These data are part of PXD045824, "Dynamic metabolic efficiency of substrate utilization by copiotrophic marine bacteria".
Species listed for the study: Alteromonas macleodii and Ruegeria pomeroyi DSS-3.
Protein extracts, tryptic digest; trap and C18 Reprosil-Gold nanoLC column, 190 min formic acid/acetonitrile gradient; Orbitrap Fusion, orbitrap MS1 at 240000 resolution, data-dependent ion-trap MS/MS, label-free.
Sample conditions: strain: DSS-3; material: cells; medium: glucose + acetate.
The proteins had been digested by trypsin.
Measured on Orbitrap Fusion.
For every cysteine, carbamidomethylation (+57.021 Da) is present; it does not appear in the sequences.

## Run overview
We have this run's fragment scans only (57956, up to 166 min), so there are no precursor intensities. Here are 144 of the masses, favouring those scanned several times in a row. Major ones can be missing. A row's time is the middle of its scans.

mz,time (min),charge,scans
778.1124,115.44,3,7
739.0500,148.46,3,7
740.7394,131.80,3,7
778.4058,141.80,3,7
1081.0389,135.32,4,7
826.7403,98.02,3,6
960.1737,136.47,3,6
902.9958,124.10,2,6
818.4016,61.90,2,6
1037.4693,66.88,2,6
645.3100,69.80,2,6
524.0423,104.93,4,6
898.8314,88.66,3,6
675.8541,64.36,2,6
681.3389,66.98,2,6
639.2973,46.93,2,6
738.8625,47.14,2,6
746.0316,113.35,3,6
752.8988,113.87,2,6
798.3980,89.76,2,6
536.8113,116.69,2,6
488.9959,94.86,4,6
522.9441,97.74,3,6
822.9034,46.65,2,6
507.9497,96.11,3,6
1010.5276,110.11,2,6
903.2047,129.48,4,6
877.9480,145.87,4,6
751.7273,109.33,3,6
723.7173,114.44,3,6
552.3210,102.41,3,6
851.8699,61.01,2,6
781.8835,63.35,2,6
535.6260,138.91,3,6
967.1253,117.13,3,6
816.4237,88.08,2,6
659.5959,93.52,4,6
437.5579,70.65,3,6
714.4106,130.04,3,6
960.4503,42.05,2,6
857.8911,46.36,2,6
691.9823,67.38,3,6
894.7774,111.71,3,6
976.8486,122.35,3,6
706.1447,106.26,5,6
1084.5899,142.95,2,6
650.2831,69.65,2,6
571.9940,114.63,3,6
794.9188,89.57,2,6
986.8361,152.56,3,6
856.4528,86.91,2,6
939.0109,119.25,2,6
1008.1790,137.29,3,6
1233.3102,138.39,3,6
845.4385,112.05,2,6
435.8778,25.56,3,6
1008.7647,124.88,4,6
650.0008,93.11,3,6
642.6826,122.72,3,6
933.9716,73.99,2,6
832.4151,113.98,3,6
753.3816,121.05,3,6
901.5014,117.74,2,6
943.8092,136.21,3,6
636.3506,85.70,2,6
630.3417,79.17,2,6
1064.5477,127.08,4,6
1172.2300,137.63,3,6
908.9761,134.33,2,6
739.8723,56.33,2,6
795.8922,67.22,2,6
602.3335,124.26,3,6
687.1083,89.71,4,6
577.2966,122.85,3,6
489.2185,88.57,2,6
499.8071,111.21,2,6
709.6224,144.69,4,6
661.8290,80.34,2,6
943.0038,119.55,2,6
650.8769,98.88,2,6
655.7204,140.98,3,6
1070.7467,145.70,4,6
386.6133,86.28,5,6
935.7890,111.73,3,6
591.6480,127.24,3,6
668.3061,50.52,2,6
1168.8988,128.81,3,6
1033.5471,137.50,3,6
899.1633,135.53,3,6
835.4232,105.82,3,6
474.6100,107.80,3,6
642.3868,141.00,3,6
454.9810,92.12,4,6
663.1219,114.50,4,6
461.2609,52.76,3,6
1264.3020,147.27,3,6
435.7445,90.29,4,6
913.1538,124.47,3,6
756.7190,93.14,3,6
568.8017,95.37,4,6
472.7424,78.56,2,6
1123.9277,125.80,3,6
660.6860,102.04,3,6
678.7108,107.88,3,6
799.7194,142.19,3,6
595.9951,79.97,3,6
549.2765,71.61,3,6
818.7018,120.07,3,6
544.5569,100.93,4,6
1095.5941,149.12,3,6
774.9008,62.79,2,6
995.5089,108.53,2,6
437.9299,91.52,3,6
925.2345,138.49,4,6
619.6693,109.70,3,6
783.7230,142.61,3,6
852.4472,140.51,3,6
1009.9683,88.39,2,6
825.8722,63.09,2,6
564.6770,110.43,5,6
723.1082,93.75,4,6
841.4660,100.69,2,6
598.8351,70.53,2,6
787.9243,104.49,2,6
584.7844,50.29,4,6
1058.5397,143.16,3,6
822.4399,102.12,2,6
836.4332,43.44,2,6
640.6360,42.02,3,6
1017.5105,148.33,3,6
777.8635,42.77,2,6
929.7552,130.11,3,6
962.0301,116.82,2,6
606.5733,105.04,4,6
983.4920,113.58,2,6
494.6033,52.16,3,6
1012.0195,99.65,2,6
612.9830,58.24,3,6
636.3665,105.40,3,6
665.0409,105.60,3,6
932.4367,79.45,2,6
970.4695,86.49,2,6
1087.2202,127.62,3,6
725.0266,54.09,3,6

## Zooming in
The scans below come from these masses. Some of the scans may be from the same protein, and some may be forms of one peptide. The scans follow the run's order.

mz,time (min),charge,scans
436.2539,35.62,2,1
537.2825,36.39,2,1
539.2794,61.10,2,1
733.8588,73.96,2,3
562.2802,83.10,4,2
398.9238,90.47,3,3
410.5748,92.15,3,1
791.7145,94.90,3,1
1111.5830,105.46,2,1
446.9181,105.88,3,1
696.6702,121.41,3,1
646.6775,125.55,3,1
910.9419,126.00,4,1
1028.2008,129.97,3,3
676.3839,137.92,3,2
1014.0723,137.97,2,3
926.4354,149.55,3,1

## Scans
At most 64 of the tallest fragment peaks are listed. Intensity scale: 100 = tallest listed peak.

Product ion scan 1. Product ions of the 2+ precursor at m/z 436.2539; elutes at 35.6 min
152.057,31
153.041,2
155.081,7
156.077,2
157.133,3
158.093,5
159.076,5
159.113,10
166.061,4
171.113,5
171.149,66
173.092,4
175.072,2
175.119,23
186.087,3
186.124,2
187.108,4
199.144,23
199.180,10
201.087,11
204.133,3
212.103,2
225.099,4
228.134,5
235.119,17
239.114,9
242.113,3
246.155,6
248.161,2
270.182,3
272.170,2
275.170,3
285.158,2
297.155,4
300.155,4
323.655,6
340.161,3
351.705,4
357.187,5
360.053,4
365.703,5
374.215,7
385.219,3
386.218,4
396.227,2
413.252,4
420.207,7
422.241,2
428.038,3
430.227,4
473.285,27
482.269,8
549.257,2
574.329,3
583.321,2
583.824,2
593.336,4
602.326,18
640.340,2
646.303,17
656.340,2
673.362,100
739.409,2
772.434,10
Labelled peaks: y1 at 175.119, y2 at 246.155, y3 at 374.215, y4 at 473.285, y5 at 602.326, y6 at 673.362, y7 at 772.434, b2 at 199.144, b3 at 270.182, y1-NH3 at 158.093, y3-NH3 at 357.187, y6-NH3 at 656.340, a2 at 171.149, internal VA at 171.113, internal AE-CO at 173.092, internal AE at 201.087, internal VQ at 228.134, internal VAE at 300.155
Ranked matches:
#1 VVAEVQAR (99%)
Protein: Oxidoreductase, zinc-binding dehydrogenase family (SPO1852, Q5LSB6)

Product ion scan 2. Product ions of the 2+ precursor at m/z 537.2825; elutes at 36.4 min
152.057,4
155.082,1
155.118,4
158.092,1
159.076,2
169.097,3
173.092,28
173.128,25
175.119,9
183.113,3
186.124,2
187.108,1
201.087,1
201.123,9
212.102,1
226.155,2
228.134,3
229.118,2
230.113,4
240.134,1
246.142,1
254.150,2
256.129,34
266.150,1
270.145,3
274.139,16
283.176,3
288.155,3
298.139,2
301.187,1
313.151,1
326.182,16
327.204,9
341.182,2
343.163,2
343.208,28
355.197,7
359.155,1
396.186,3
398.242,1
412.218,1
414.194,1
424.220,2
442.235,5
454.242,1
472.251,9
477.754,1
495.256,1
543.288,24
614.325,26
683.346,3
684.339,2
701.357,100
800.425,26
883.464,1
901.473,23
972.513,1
Labelled peaks: y1 at 175.119, y3 at 343.208, y4 at 472.251, y5 at 543.288, y6 at 614.325, y7 at 701.357, y8 at 800.425, y9 at 901.473, y10 at 972.513, b2 at 173.092, b3 at 274.139, y1-NH3 at 158.092, y3-NH3 at 326.182, y4-H2O at 454.242, y7-H2O at 683.346, y9-H2O at 883.464, y10-H2O²⁺ at 477.754, b2-H2O at 155.082, b3-H2O at 256.129, b4-H2O at 355.197, a3 at 246.142, internal SA at 159.076, internal PA at 169.097, internal TV-CO at 173.128, internal TV-H2O at 183.113, internal VS at 187.108, internal AE at 201.087, internal TV at 201.123, internal SAA-H2O at 212.102, internal SAA at 230.113, internal TVS-H2O at 270.145, internal TVS at 288.155, internal AEP at 298.139, internal SAAE at 359.155
Ranked matches:
#1 TATVSAAEPAR (99%)
Protein: Transcriptional regulator, Crp/Fnr family (SPO1335, Q5LTS7)

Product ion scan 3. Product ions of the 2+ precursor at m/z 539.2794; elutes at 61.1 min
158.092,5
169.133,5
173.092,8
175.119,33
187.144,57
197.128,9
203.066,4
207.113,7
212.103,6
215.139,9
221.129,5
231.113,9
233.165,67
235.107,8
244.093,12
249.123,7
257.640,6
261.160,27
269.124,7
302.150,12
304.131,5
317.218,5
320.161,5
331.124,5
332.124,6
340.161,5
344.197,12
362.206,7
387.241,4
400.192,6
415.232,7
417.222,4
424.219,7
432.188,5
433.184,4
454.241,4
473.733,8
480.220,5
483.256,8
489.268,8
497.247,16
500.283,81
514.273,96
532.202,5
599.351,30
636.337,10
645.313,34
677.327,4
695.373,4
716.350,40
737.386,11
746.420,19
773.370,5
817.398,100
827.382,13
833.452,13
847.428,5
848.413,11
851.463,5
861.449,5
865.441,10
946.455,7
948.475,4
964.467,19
Labelled peaks: y1 at 175.119, y4 at 417.222, y5 at 514.273, y5²⁺ at 257.640, y6 at 645.313, y7 at 716.350, y8 at 817.398, y9 at 964.467, b2 at 261.160, b3 at 362.206, y1-NH3 at 158.092, y4-NH3 at 400.192, y5-NH3 at 497.247, y9-H2O at 946.455, y9-H2O²⁺ at 473.733, b3-H2O at 344.197, b4-H2O at 415.232, a2 at 233.165, internal TA at 173.092, internal PN at 212.103, internal FT-CO at 221.129, internal FT-H2O at 231.113, internal FT at 249.123, internal PNG at 269.124, internal FTA-H2O at 302.150, internal TAM at 304.131, internal FTA at 320.161, internal PNGA at 340.161
Ranked matches:
#1 IFTAMPNGAR (99%)
Protein: Oxidoreductase, zinc-binding dehydrogenase family (SPO1852, Q5LSB6)

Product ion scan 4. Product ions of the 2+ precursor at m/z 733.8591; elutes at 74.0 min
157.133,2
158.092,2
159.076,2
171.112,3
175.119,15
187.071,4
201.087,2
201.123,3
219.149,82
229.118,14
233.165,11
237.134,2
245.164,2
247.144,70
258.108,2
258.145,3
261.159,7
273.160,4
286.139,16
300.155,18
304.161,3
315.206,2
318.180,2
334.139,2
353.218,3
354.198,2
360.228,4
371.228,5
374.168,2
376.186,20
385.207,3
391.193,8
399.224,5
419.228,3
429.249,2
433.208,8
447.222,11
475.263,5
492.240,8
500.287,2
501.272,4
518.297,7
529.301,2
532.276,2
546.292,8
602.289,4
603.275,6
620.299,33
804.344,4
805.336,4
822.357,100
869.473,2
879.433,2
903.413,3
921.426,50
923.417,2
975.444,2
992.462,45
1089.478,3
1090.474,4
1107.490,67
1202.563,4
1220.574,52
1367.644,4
Labelled peaks: y1 at 175.119, y2 at 304.161, y3 at 391.193, y4 at 492.240, y5 at 620.299, y7 at 822.357, y8 at 921.426, y9 at 992.462, y10 at 1107.490, y11 at 1220.574, y12 at 1367.644, b2 at 247.144, b3 at 360.228, b5 at 546.292, y1-NH3 at 158.092, y3-NH3 at 374.168, y5-H2O at 602.289, y5-NH3 at 603.275, y7-H2O at 804.344, y7-NH3 at 805.336, y8-H2O at 903.413, y9-NH3 at 975.444, y10-H2O at 1089.478, y11-H2O at 1202.563, a2 at 219.149, a5 at 518.297, internal DA-CO at 159.076, internal AV at 171.112, internal DA at 187.071, internal LD-CO at 201.123, internal LD at 229.118, internal FL-CO at 233.165, internal AVS at 258.145, internal FL at 261.159, internal DAV at 286.139, internal LDA at 300.155, internal FLD at 376.186, internal LDAV at 399.224, internal FLDA at 447.222, y10-H2O 13C at 1090.474
Ranked matches:
#1 VFLDAVSDQTSER (99%)
Protein: Oxidoreductase, zinc-binding dehydrogenase family (SPO1852, Q5LSB6)

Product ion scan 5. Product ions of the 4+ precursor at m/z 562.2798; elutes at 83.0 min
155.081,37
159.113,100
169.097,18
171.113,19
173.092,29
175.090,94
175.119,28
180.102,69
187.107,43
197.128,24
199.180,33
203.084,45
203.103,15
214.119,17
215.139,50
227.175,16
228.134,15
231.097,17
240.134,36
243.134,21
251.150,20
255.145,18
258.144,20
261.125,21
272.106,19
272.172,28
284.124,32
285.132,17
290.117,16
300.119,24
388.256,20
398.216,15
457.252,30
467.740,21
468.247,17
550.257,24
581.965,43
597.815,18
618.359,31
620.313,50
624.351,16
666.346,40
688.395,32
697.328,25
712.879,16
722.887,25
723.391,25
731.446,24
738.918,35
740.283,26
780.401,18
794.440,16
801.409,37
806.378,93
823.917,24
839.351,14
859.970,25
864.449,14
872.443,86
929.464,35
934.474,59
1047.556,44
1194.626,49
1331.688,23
Labelled peaks: y1 at 175.119, y2 at 272.172, y4 at 457.252, y5 at 620.313, y7 at 806.378, y8 at 934.474, y8²⁺ at 467.740, y9 at 1047.556, y10 at 1194.626, y10²⁺ at 597.815, y11 at 1331.688, y11²⁺ at 666.346, y12²⁺ at 722.887, y13²⁺ at 780.401, y14²⁺ at 823.917, y15²⁺ at 872.443, y15³⁺ at 581.965, y16²⁺ at 929.464, b2 at 203.084, b3 at 290.117, y2-NH3 at 255.145, b3-H2O at 272.106, a2 at 175.090, internal SV-CO at 159.113, internal SV-H2O at 169.097, internal SV at 187.107, internal VN at 214.119, internal ASV-H2O at 240.134, internal LH at 251.150, internal ASV at 258.144, internal HF at 285.132, internal PSD at 300.119, internal LHF at 398.216, internal PSDLH at 550.257, internal PSDLHF at 697.328, y12²⁺ 13C at 723.391
Ranked matches:
#1 MASVNPSDLHFIKGEYGQPR (99%)
Protein: Oxidoreductase, zinc-binding dehydrogenase family (SPO1852, Q5LSB6)

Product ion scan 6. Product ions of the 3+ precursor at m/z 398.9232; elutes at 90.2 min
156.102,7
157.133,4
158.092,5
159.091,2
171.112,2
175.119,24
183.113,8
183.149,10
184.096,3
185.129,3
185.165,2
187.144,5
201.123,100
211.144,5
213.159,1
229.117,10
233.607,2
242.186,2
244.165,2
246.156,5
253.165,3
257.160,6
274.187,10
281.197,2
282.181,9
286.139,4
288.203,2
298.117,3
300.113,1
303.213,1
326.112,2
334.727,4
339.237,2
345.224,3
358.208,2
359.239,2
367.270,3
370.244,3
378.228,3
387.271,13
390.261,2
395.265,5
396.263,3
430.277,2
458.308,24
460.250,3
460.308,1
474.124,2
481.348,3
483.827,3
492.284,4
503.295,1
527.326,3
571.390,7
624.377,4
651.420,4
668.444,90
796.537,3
Labelled peaks: y1 at 175.119, y2 at 274.187, y3 at 387.271, y4 at 458.308, y5 at 571.390, y6 at 668.444, y6²⁺ at 334.727, y7 at 796.537, y9²⁺ at 483.827, b2 at 229.117, b3 at 286.139, b5 at 527.326, b6 at 624.377, y1-NH3 at 158.092, y2-NH3 at 257.160, y3-NH3 at 370.244, y6-NH3 at 651.420, y7-NH3²⁺ at 390.261, a2 at 201.123, internal IA-CO at 157.133, internal LG at 171.112, internal PI-CO at 183.149, internal IA at 185.129, internal LV-CO at 185.165, internal PI at 211.144, internal LV at 213.159, internal LK at 242.186, internal PIA at 282.181, internal LKP at 339.237, internal PIAL at 395.265, internal GLKP at 396.263
Ranked matches:
#1 DLGLKPIALVR (99%)
Protein: Oxidoreductase, zinc-binding dehydrogenase family (SPO1852, Q5LSB6)

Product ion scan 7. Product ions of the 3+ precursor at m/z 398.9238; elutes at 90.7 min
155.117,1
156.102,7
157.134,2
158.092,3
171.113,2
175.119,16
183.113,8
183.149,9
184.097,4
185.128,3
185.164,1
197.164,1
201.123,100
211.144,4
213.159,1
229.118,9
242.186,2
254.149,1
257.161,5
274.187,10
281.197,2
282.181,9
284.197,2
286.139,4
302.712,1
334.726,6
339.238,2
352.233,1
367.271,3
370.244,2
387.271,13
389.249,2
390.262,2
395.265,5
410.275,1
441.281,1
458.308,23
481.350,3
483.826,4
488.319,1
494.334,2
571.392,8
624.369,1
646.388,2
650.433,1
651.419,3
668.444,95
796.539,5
The same precursor as scan 6. Shared peaks include scan 6's y2, y3, y4, y5, y6, y6²⁺, y7 and y9²⁺.
Labelled peaks: y1 at 175.119, y2 at 274.187, y3 at 387.271, y4 at 458.308, y5 at 571.392, y6 at 668.444, y6²⁺ at 334.726, y7 at 796.539, y9²⁺ at 483.826, b2 at 229.118, b3 at 286.139, b6 at 624.369, y1-NH3 at 158.092, y2-NH3 at 257.161, y3-NH3 at 370.244, y4-NH3 at 441.281, y6-NH3 at 651.419, y7-NH3²⁺ at 390.262, a2 at 201.123, internal IA-CO at 157.134, internal LG at 171.113, internal PI-CO at 183.149, internal IA at 185.128, internal LV-CO at 185.164, internal PI at 211.144, internal LV at 213.159, internal LK at 242.186, internal PIA at 282.181, internal LGL at 284.197, internal LKP at 339.238, internal PIAL at 395.265, internal KPIA at 410.275, internal PIALV at 494.334
Ranked matches:
#1 DLGLKPIALVR (99%)
Protein: Oxidoreductase, zinc-binding dehydrogenase family (SPO1852, Q5LSB6)

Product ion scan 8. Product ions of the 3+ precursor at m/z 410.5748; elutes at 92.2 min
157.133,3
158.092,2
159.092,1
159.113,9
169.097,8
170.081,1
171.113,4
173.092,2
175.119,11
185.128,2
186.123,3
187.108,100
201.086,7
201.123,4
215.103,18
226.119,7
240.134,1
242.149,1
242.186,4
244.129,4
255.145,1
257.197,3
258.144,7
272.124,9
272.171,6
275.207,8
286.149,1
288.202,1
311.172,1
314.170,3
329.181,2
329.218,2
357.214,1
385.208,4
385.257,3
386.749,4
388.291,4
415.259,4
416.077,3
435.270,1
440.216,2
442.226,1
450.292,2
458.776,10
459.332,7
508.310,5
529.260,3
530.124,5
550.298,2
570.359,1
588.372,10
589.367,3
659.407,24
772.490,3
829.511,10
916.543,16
Labelled peaks: y2 at 275.207, y3 at 388.291, y4 at 459.332, y5 at 588.372, y6 at 659.407, y7 at 772.490, y7²⁺ at 386.749, y8 at 829.511, y8²⁺ at 415.259, y9 at 916.543, y9²⁺ at 458.776, y10²⁺ at 508.310, b2 at 215.103, b3 at 314.170, y2-H2O at 257.197, y5-H2O at 570.359, b5-H2O at 440.216, a2 at 187.108, internal LA-CO at 157.133, internal GL at 171.113, internal AE-CO at 173.092, internal LA at 185.128, internal AE at 201.086, internal VSG-H2O at 226.119, internal SGL-H2O at 240.134, internal GLA at 242.149, internal LK at 242.186, internal VSG at 244.129, internal SGL at 258.144, internal AEA at 272.124, internal SGLA at 329.181, internal VSGL at 357.214, internal LAEA at 385.208
Ranked matches:
#1 DVVSGLAEALKK (99%)
Protein: Oxidoreductase, zinc-binding dehydrogenase family (SPO1852, Q5LSB6)

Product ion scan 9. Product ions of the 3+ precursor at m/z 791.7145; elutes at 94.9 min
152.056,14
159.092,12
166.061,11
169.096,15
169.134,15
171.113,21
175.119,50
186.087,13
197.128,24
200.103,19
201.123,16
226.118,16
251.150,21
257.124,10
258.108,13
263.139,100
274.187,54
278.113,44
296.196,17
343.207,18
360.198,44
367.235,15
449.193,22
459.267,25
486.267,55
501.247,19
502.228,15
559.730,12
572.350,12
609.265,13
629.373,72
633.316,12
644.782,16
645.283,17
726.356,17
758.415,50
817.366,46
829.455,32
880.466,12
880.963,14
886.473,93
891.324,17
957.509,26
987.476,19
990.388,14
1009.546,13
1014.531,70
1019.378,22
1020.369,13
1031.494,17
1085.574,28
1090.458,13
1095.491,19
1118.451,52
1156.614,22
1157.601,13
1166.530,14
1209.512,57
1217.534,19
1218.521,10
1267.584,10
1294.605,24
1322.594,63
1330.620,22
Labelled peaks: y1 at 175.119, y3 at 360.198, y4 at 459.267, y5 at 572.350, y6 at 629.373, y7 at 758.415, y8 at 829.455, y9 at 886.473, y10 at 957.509, y11 at 1014.531, y12 at 1085.574, y13 at 1156.614, b3 at 226.118, b6 at 501.247, b11 at 1019.378, b12 at 1118.451, b13 at 1217.534, a12 at 1090.458, internal GAG at 186.087, internal AAG at 200.103, internal AGAG at 257.124, internal GAE at 258.108, internal PAGFE at 502.228
Ranked matches:
#1 GAPAGFEGCGDVVAAGAGAEGLVGQR (99%)
Protein: Oxidoreductase, zinc-binding dehydrogenase family (SPO1852, Q5LSB6)

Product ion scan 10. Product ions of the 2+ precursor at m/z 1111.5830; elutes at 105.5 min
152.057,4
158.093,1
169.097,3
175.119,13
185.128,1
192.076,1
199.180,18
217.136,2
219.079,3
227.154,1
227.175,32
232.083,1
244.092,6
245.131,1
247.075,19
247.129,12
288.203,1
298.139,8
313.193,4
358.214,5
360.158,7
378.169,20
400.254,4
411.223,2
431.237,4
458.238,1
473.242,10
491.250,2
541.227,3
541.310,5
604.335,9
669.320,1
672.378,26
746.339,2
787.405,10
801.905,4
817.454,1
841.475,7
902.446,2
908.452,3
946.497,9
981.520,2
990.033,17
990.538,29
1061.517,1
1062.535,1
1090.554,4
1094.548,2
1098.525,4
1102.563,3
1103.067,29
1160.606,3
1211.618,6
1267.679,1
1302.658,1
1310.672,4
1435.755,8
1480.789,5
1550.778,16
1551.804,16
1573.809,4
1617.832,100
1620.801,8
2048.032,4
Labelled peaks: y1 at 175.119, y4 at 431.237, y6 at 672.378, y7 at 787.405, y8 at 902.446, y16²⁺ at 841.475, y19²⁺ at 990.033, b2 at 244.092, b5 at 541.227, b14 at 1435.755, b15 at 1550.778, b20 at 2048.032, y1-NH3 at 158.093, y10-NH3 at 1098.525, y11-NH3 at 1211.618, y12-NH3 at 1310.672, y14-NH3 at 1480.789, y15-NH3 at 1551.804, y19-NH3²⁺ at 981.520, prec-H2O²⁺ at 1102.563, prec-NH3²⁺ at 1103.067, internal EPA at 298.139, internal PAEI at 411.223, y19²⁺ 13C at 990.538
Ranked matches:
#1 NEPAEIAGLVLGRDDLQGAQR (90%)
Protein: Polysaccharide biosynthesis/export protein (SPO1756, Q5LSL1)

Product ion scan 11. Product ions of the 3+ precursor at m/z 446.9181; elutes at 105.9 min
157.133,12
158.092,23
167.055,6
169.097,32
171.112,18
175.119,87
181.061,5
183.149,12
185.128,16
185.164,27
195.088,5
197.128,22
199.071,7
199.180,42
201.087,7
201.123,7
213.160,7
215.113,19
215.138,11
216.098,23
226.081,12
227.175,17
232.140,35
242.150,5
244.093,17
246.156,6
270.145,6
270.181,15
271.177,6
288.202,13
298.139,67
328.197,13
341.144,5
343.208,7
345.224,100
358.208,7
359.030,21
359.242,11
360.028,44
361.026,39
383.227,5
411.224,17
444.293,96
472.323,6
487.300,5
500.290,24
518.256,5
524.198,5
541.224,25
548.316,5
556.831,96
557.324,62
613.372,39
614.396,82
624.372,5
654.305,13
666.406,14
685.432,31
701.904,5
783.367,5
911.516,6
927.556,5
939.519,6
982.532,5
Against scan 10, the neutral mass is about 883.42 Da lighter. Shared peaks include that scan's b2, b5 and y1.
Labelled peaks: y1 at 175.119, y2 at 232.140, y3 at 345.224, y4 at 444.293, y6 at 614.396, y7 at 685.432, y9 at 927.556, b2 at 244.093, b3 at 341.144, b5 at 541.224, b6 at 654.305, y1-NH3 at 158.092, y2-NH3 at 215.113, y3-NH3 at 328.197, b2-H2O at 226.081, b5-NH3 at 524.198, a2 at 216.098, internal IA-CO at 157.133, internal PA at 169.097, internal GL at 171.112, internal IA at 185.128, internal LV-CO at 185.164, internal AE at 201.087, internal LV at 213.160, internal IAG at 242.150, internal GLV at 270.181, internal EPA at 298.139, internal PAEI at 411.224
Ranked matches:
#1 NEPAEIAGLVLGR (99%)
Protein: Polysaccharide biosynthesis/export protein (SPO1756, Q5LSL1)

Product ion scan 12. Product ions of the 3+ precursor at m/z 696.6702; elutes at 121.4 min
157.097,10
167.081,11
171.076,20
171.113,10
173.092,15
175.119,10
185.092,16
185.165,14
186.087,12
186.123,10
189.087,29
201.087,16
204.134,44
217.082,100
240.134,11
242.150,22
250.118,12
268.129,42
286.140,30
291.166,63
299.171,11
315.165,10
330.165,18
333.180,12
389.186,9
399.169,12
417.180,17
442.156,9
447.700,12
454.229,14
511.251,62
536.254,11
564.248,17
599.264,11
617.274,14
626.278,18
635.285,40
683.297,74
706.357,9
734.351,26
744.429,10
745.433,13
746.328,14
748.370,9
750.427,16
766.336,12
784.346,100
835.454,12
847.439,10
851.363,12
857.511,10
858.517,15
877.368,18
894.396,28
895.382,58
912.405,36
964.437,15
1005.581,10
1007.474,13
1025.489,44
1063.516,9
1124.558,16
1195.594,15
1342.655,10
Labelled peaks: y2 at 204.134, y3 at 291.166, y4 at 454.229, y5 at 511.251, y6 at 626.278, y7 at 683.297, y8 at 784.346, y9 at 912.405, y10 at 1025.489, y11 at 1124.558, y12 at 1195.594, y13 at 1342.655, b2 at 217.082, b3 at 330.165, b9 at 964.437, b10 at 1063.516, y2-H2O at 186.123, y8-H2O at 766.336, y9-H2O at 894.396, y9-NH3 at 895.382, y9-H2O²⁺ at 447.700, y10-H2O at 1007.474, a2 at 189.087, internal PS-CO at 157.097, internal PS-H2O at 167.081, internal AV at 171.113, internal PS at 185.092, internal LQ at 242.150, internal PST-H2O at 268.129, internal PST at 286.140, internal PSTM at 417.180, internal PSTMF at 564.248, internal PSTMFA at 635.285
Ranked matches:
#1 TDIPSTMFAVLQTGDGYSGK (99%)
Protein: Oxidoreductase, zinc-binding dehydrogenase family (SPO1852, Q5LSB6)

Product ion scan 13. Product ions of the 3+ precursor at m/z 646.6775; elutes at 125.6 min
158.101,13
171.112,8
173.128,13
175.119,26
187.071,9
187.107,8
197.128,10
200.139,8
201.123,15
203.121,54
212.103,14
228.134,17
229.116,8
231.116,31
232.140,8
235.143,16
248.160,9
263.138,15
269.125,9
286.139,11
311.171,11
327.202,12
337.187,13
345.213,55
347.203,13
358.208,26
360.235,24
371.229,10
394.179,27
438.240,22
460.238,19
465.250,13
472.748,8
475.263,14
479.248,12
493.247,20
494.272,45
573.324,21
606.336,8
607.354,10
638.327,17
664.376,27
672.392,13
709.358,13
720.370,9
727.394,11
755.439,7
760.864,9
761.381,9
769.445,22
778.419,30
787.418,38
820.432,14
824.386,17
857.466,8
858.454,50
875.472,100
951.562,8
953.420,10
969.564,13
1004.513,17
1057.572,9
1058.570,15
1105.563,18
Labelled peaks: y1 at 175.119, y3 at 347.203, y4 at 494.272, y5 at 607.354, y6 at 664.376, y7 at 778.419, y8 at 875.472, y8²⁺ at 438.240, y9 at 1004.513, y10 at 1105.563, b2 at 231.116, b3 at 394.179, b4 at 493.247, b5 at 606.336, b6 at 720.370, y8-H2O at 857.466, y8-NH3 at 858.454, a2 at 203.121, a4 at 465.250, internal GL at 171.112, internal LN-CO at 200.139, internal PN at 212.103, internal LN at 228.134, internal VY-CO at 235.143, internal VY at 263.138, internal PNG at 269.125, internal VLN at 327.202
Ranked matches:
#1 MVYVLNLTEPNGLFTAR (99%)
Protein: Polysaccharide biosynthesis/export protein (SPO1756, Q5LSL1)
Looks chimeric with: IKELEGVLSLADVIDPTK/3 at m/z 647.37, with y2 at 248.160, y3 at 345.213, b3 at 371.229, y4 at 460.238, y5 at 573.324, y6 at 672.392, b7 at 769.445, y7 at 787.418, b9 at 969.564, y10 at 1058.570

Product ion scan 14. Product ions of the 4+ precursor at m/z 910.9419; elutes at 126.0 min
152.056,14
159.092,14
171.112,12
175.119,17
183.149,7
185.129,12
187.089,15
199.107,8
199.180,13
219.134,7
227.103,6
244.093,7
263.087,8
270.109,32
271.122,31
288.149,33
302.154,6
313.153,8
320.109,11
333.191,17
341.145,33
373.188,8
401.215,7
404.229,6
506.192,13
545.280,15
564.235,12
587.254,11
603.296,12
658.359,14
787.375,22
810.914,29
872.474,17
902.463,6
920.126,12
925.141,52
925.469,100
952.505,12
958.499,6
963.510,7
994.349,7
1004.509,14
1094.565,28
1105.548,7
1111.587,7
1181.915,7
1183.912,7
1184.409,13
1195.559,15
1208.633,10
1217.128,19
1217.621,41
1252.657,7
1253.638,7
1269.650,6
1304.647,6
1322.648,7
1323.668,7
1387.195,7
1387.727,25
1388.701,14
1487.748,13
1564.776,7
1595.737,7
Labelled peaks: no ion series assigned
Ranked matches: not identified

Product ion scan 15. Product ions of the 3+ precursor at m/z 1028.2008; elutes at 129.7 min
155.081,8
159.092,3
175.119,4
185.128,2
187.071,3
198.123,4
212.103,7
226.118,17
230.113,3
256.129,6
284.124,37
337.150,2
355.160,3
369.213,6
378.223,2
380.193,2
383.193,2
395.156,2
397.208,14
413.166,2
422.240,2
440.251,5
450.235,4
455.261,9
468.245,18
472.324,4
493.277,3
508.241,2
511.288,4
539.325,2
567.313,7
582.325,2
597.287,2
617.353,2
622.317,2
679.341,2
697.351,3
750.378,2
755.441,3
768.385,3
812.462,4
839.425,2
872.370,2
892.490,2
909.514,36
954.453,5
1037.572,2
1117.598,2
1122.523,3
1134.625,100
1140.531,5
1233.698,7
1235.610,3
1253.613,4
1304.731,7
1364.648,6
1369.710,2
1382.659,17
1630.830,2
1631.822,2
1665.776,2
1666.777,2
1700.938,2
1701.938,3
Labelled peaks: y1 at 175.119, y4 at 472.324, y7 at 755.441, y7²⁺ at 378.223, y8 at 812.462, y9 at 909.514, y9²⁺ at 455.261, y10 at 1037.572, y11 at 1134.625, y12 at 1233.698, y12²⁺ at 617.353, y13 at 1304.731, y17 at 1700.938, b3 at 230.113, b6 at 511.288, b7 at 582.325, b8 at 697.351, b9 at 768.385, b10 at 839.425, b11 at 954.453, b12 at 1140.531, b13 at 1253.613, b14 at 1382.659, b17 at 1665.776, y9-NH3 at 892.490, y11-NH3 at 1117.598, y27-H2O²⁺ at 1369.710, b2-H2O at 155.081, b3-H2O at 212.103, b5-H2O at 380.193, b6-H2O at 493.277, b8-H2O at 679.341, b9-H2O at 750.378, b12-H2O at 1122.523, b13-H2O at 1235.610, b14-H2O at 1364.648, internal AI at 185.128, internal AD at 187.071, internal PQ-CO at 198.123, internal PQ at 226.118, internal TGP at 256.129, internal EPG at 284.124, internal PGEA at 355.160, internal LEPG at 397.208, internal EPGE at 413.166, internal VPQP at 422.240, internal PAIAD at 468.245, internal PGEIAV at 567.313, imm(W) at 159.092, b17 13C at 1666.777, y17 13C at 1701.938
Ranked matches:
#1 ATGPAIADAADWLEPGEIAVPQPGPGEALIR (98%)
Protein: Oxidoreductase, zinc-binding dehydrogenase family (SPO1852, Q5LSB6)

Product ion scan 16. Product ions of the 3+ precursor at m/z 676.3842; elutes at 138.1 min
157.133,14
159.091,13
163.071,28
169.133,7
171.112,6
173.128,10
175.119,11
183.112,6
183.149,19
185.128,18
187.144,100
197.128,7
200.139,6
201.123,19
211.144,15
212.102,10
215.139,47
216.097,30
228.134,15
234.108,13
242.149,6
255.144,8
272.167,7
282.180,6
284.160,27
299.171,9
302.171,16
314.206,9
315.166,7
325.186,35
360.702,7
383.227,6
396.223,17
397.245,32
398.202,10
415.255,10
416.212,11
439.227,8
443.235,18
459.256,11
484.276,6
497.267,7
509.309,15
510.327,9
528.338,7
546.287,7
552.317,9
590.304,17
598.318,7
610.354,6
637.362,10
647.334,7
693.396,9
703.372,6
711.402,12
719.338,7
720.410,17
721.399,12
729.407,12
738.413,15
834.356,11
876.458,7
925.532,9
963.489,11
Labelled peaks: y2 at 163.071, y3 at 234.108, b2 at 215.139, b3 at 302.171, b4 at 415.255, b5 at 528.338, b8 at 729.407, y3-H2O at 216.097, b2-H2O at 197.128, b3-H2O at 284.160, b4-H2O at 397.245, b5-H2O at 510.327, b8-H2O at 711.402, b10-H2O at 925.532, a2 at 187.144, internal LA-CO at 157.133, internal GL at 171.112, internal IS-CO at 173.128, internal IS-H2O at 183.112, internal PL-CO at 183.149, internal LA at 185.128, internal IS at 201.123, internal PL at 211.144, internal LQ at 242.149, internal PLA at 282.180, internal LAN at 299.171, internal ISL at 314.206, internal ISGG at 315.166, internal TPLA at 383.227, internal PLAN at 396.223, internal PLANL at 509.309, internal PLANLQ at 637.362
Ranked matches:
#1 TISLISGGLTPLANLQTIAGS (90%)
Protein: Polysaccharide biosynthesis/export protein (SPO1756, Q5LSL1)
Looks chimeric with: INPLNPVDLVIDHSVMIDEFGNPR/4 at m/z 676.85, with y1 at 175.119, b2 at 228.134, b3 at 325.186, y4 at 443.235, b5 at 552.317, y5 at 590.304

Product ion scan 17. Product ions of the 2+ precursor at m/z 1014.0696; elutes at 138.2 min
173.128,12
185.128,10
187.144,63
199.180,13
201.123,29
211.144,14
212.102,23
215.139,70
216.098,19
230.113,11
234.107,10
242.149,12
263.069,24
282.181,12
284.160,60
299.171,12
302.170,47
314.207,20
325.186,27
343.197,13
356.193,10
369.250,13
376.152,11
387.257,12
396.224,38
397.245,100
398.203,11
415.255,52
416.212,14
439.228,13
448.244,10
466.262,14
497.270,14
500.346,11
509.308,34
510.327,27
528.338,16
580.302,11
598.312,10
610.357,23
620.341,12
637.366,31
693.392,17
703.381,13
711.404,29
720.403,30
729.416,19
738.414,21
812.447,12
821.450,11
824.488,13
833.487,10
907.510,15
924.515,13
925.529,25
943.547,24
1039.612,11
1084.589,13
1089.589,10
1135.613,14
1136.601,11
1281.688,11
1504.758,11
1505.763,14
The same neutral mass as scan 16, at another charge and at about the same time. The peaks in common include scan 16's b2, b3, b4, b5, b8 and y3.
Labelled peaks: y3 at 234.107, y5 at 448.244, y11 at 1084.589, b2 at 215.139, b3 at 302.170, b4 at 415.255, b5 at 528.338, b8 at 729.416, b10 at 943.547, y3-H2O at 216.098, y13-NH3 at 1281.688, b3-H2O at 284.160, b4-H2O at 397.245, b5-H2O at 510.327, b8-H2O at 711.404, b9-H2O at 824.488, b10-H2O at 925.529, a2 at 187.144, a4 at 387.257, a5 at 500.346, internal IS-CO at 173.128, internal LA at 185.128, internal IS at 201.123, internal PL at 211.144, internal QT-H2O at 212.102, internal QT at 230.113, internal LQ at 242.149, internal PLA at 282.181, internal LAN at 299.171, internal ISL at 314.207, internal LQT-H2O at 325.186, internal LQT at 343.197, internal NLQ at 356.193, internal PLAN at 396.224, internal PLANL at 509.308, internal PLANLQ at 637.366
Ranked matches:
#1 TISLISGGLTPLANLQTIAGS (90%)
Protein: Polysaccharide biosynthesis/export protein (SPO1756, Q5LSL1)

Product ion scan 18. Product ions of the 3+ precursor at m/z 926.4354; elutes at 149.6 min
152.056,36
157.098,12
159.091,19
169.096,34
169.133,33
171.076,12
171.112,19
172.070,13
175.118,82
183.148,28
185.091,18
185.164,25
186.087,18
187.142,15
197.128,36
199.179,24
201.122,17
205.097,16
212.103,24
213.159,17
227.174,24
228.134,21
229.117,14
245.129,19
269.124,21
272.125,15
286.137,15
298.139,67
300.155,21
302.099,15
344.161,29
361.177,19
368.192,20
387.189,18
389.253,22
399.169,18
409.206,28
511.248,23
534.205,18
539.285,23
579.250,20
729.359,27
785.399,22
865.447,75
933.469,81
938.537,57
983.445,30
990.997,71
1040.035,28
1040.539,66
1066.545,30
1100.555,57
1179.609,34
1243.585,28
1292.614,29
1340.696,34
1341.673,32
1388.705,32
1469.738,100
Labelled peaks: no ion series assigned
Ranked matches: not identified

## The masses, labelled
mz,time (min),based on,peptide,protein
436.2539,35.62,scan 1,VVAEVQAR,"Oxidoreductase, zinc-binding dehydrogenase family (Q5LSB6)"
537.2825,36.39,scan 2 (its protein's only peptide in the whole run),TATVSAAEPAR,"Transcriptional regulator, Crp/Fnr family (Q5LTS7) (rests on one peptide)"
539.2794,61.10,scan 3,IFTAMPNGAR,"Oxidoreductase, zinc-binding dehydrogenase family (Q5LSB6)"
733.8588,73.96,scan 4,VFLDAVSDQTSER,"Oxidoreductase, zinc-binding dehydrogenase family (Q5LSB6)"
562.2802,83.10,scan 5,MASVNPSDLHFIKGEYGQPR,"Oxidoreductase, zinc-binding dehydrogenase family (Q5LSB6)"
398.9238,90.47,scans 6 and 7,DLGLKPIALVR,"Oxidoreductase, zinc-binding dehydrogenase family (Q5LSB6)"
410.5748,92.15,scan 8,DVVSGLAEALKK,"Oxidoreductase, zinc-binding dehydrogenase family (Q5LSB6)"
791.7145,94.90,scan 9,GAPAGFEGCGDVVAAGAGAEGLVGQR,"Oxidoreductase, zinc-binding dehydrogenase family (Q5LSB6)"
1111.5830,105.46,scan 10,NEPAEIAGLVLGRDDLQGAQR,Polysaccharide biosynthesis/export protein (Q5LSL1)
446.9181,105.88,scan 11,NEPAEIAGLVLGR,Polysaccharide biosynthesis/export protein (Q5LSL1)
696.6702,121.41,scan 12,TDIPSTMFAVLQTGDGYSGK,"Oxidoreductase, zinc-binding dehydrogenase family (Q5LSB6)"
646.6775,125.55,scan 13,MVYVLNLTEPNGLFTAR,Polysaccharide biosynthesis/export protein (Q5LSL1)
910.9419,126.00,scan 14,not assigned,-
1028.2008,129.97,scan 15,ATGPAIADAADWLEPGEIAVPQPGPGEALIR,"Oxidoreductase, zinc-binding dehydrogenase family (Q5LSB6)"
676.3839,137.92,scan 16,TISLISGGLTPLANLQTIAGS,Polysaccharide biosynthesis/export protein (Q5LSL1)
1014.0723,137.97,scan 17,TISLISGGLTPLANLQTIAGS,Polysaccharide biosynthesis/export protein (Q5LSL1)
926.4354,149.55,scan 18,not assigned,-

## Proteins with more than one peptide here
- Scans 1, 3, 4, 5, 6, 7, 8, 9, 12 and 15: 9 peptides of Oxidoreductase, zinc-binding dehydrogenase family (SPO1852, Q5LSB6). These scans cover residues 2-52, 55-74, 77-102, 179-189, 228-250, 297-304 and 322-333 of its 342 residues.
- Scans 10, 11, 13, 16 and 17: 4 peptides of Polysaccharide biosynthesis/export protein (SPO1756, Q5LSL1). These scans cover residues 297-334 and 357-377 of its 377 residues.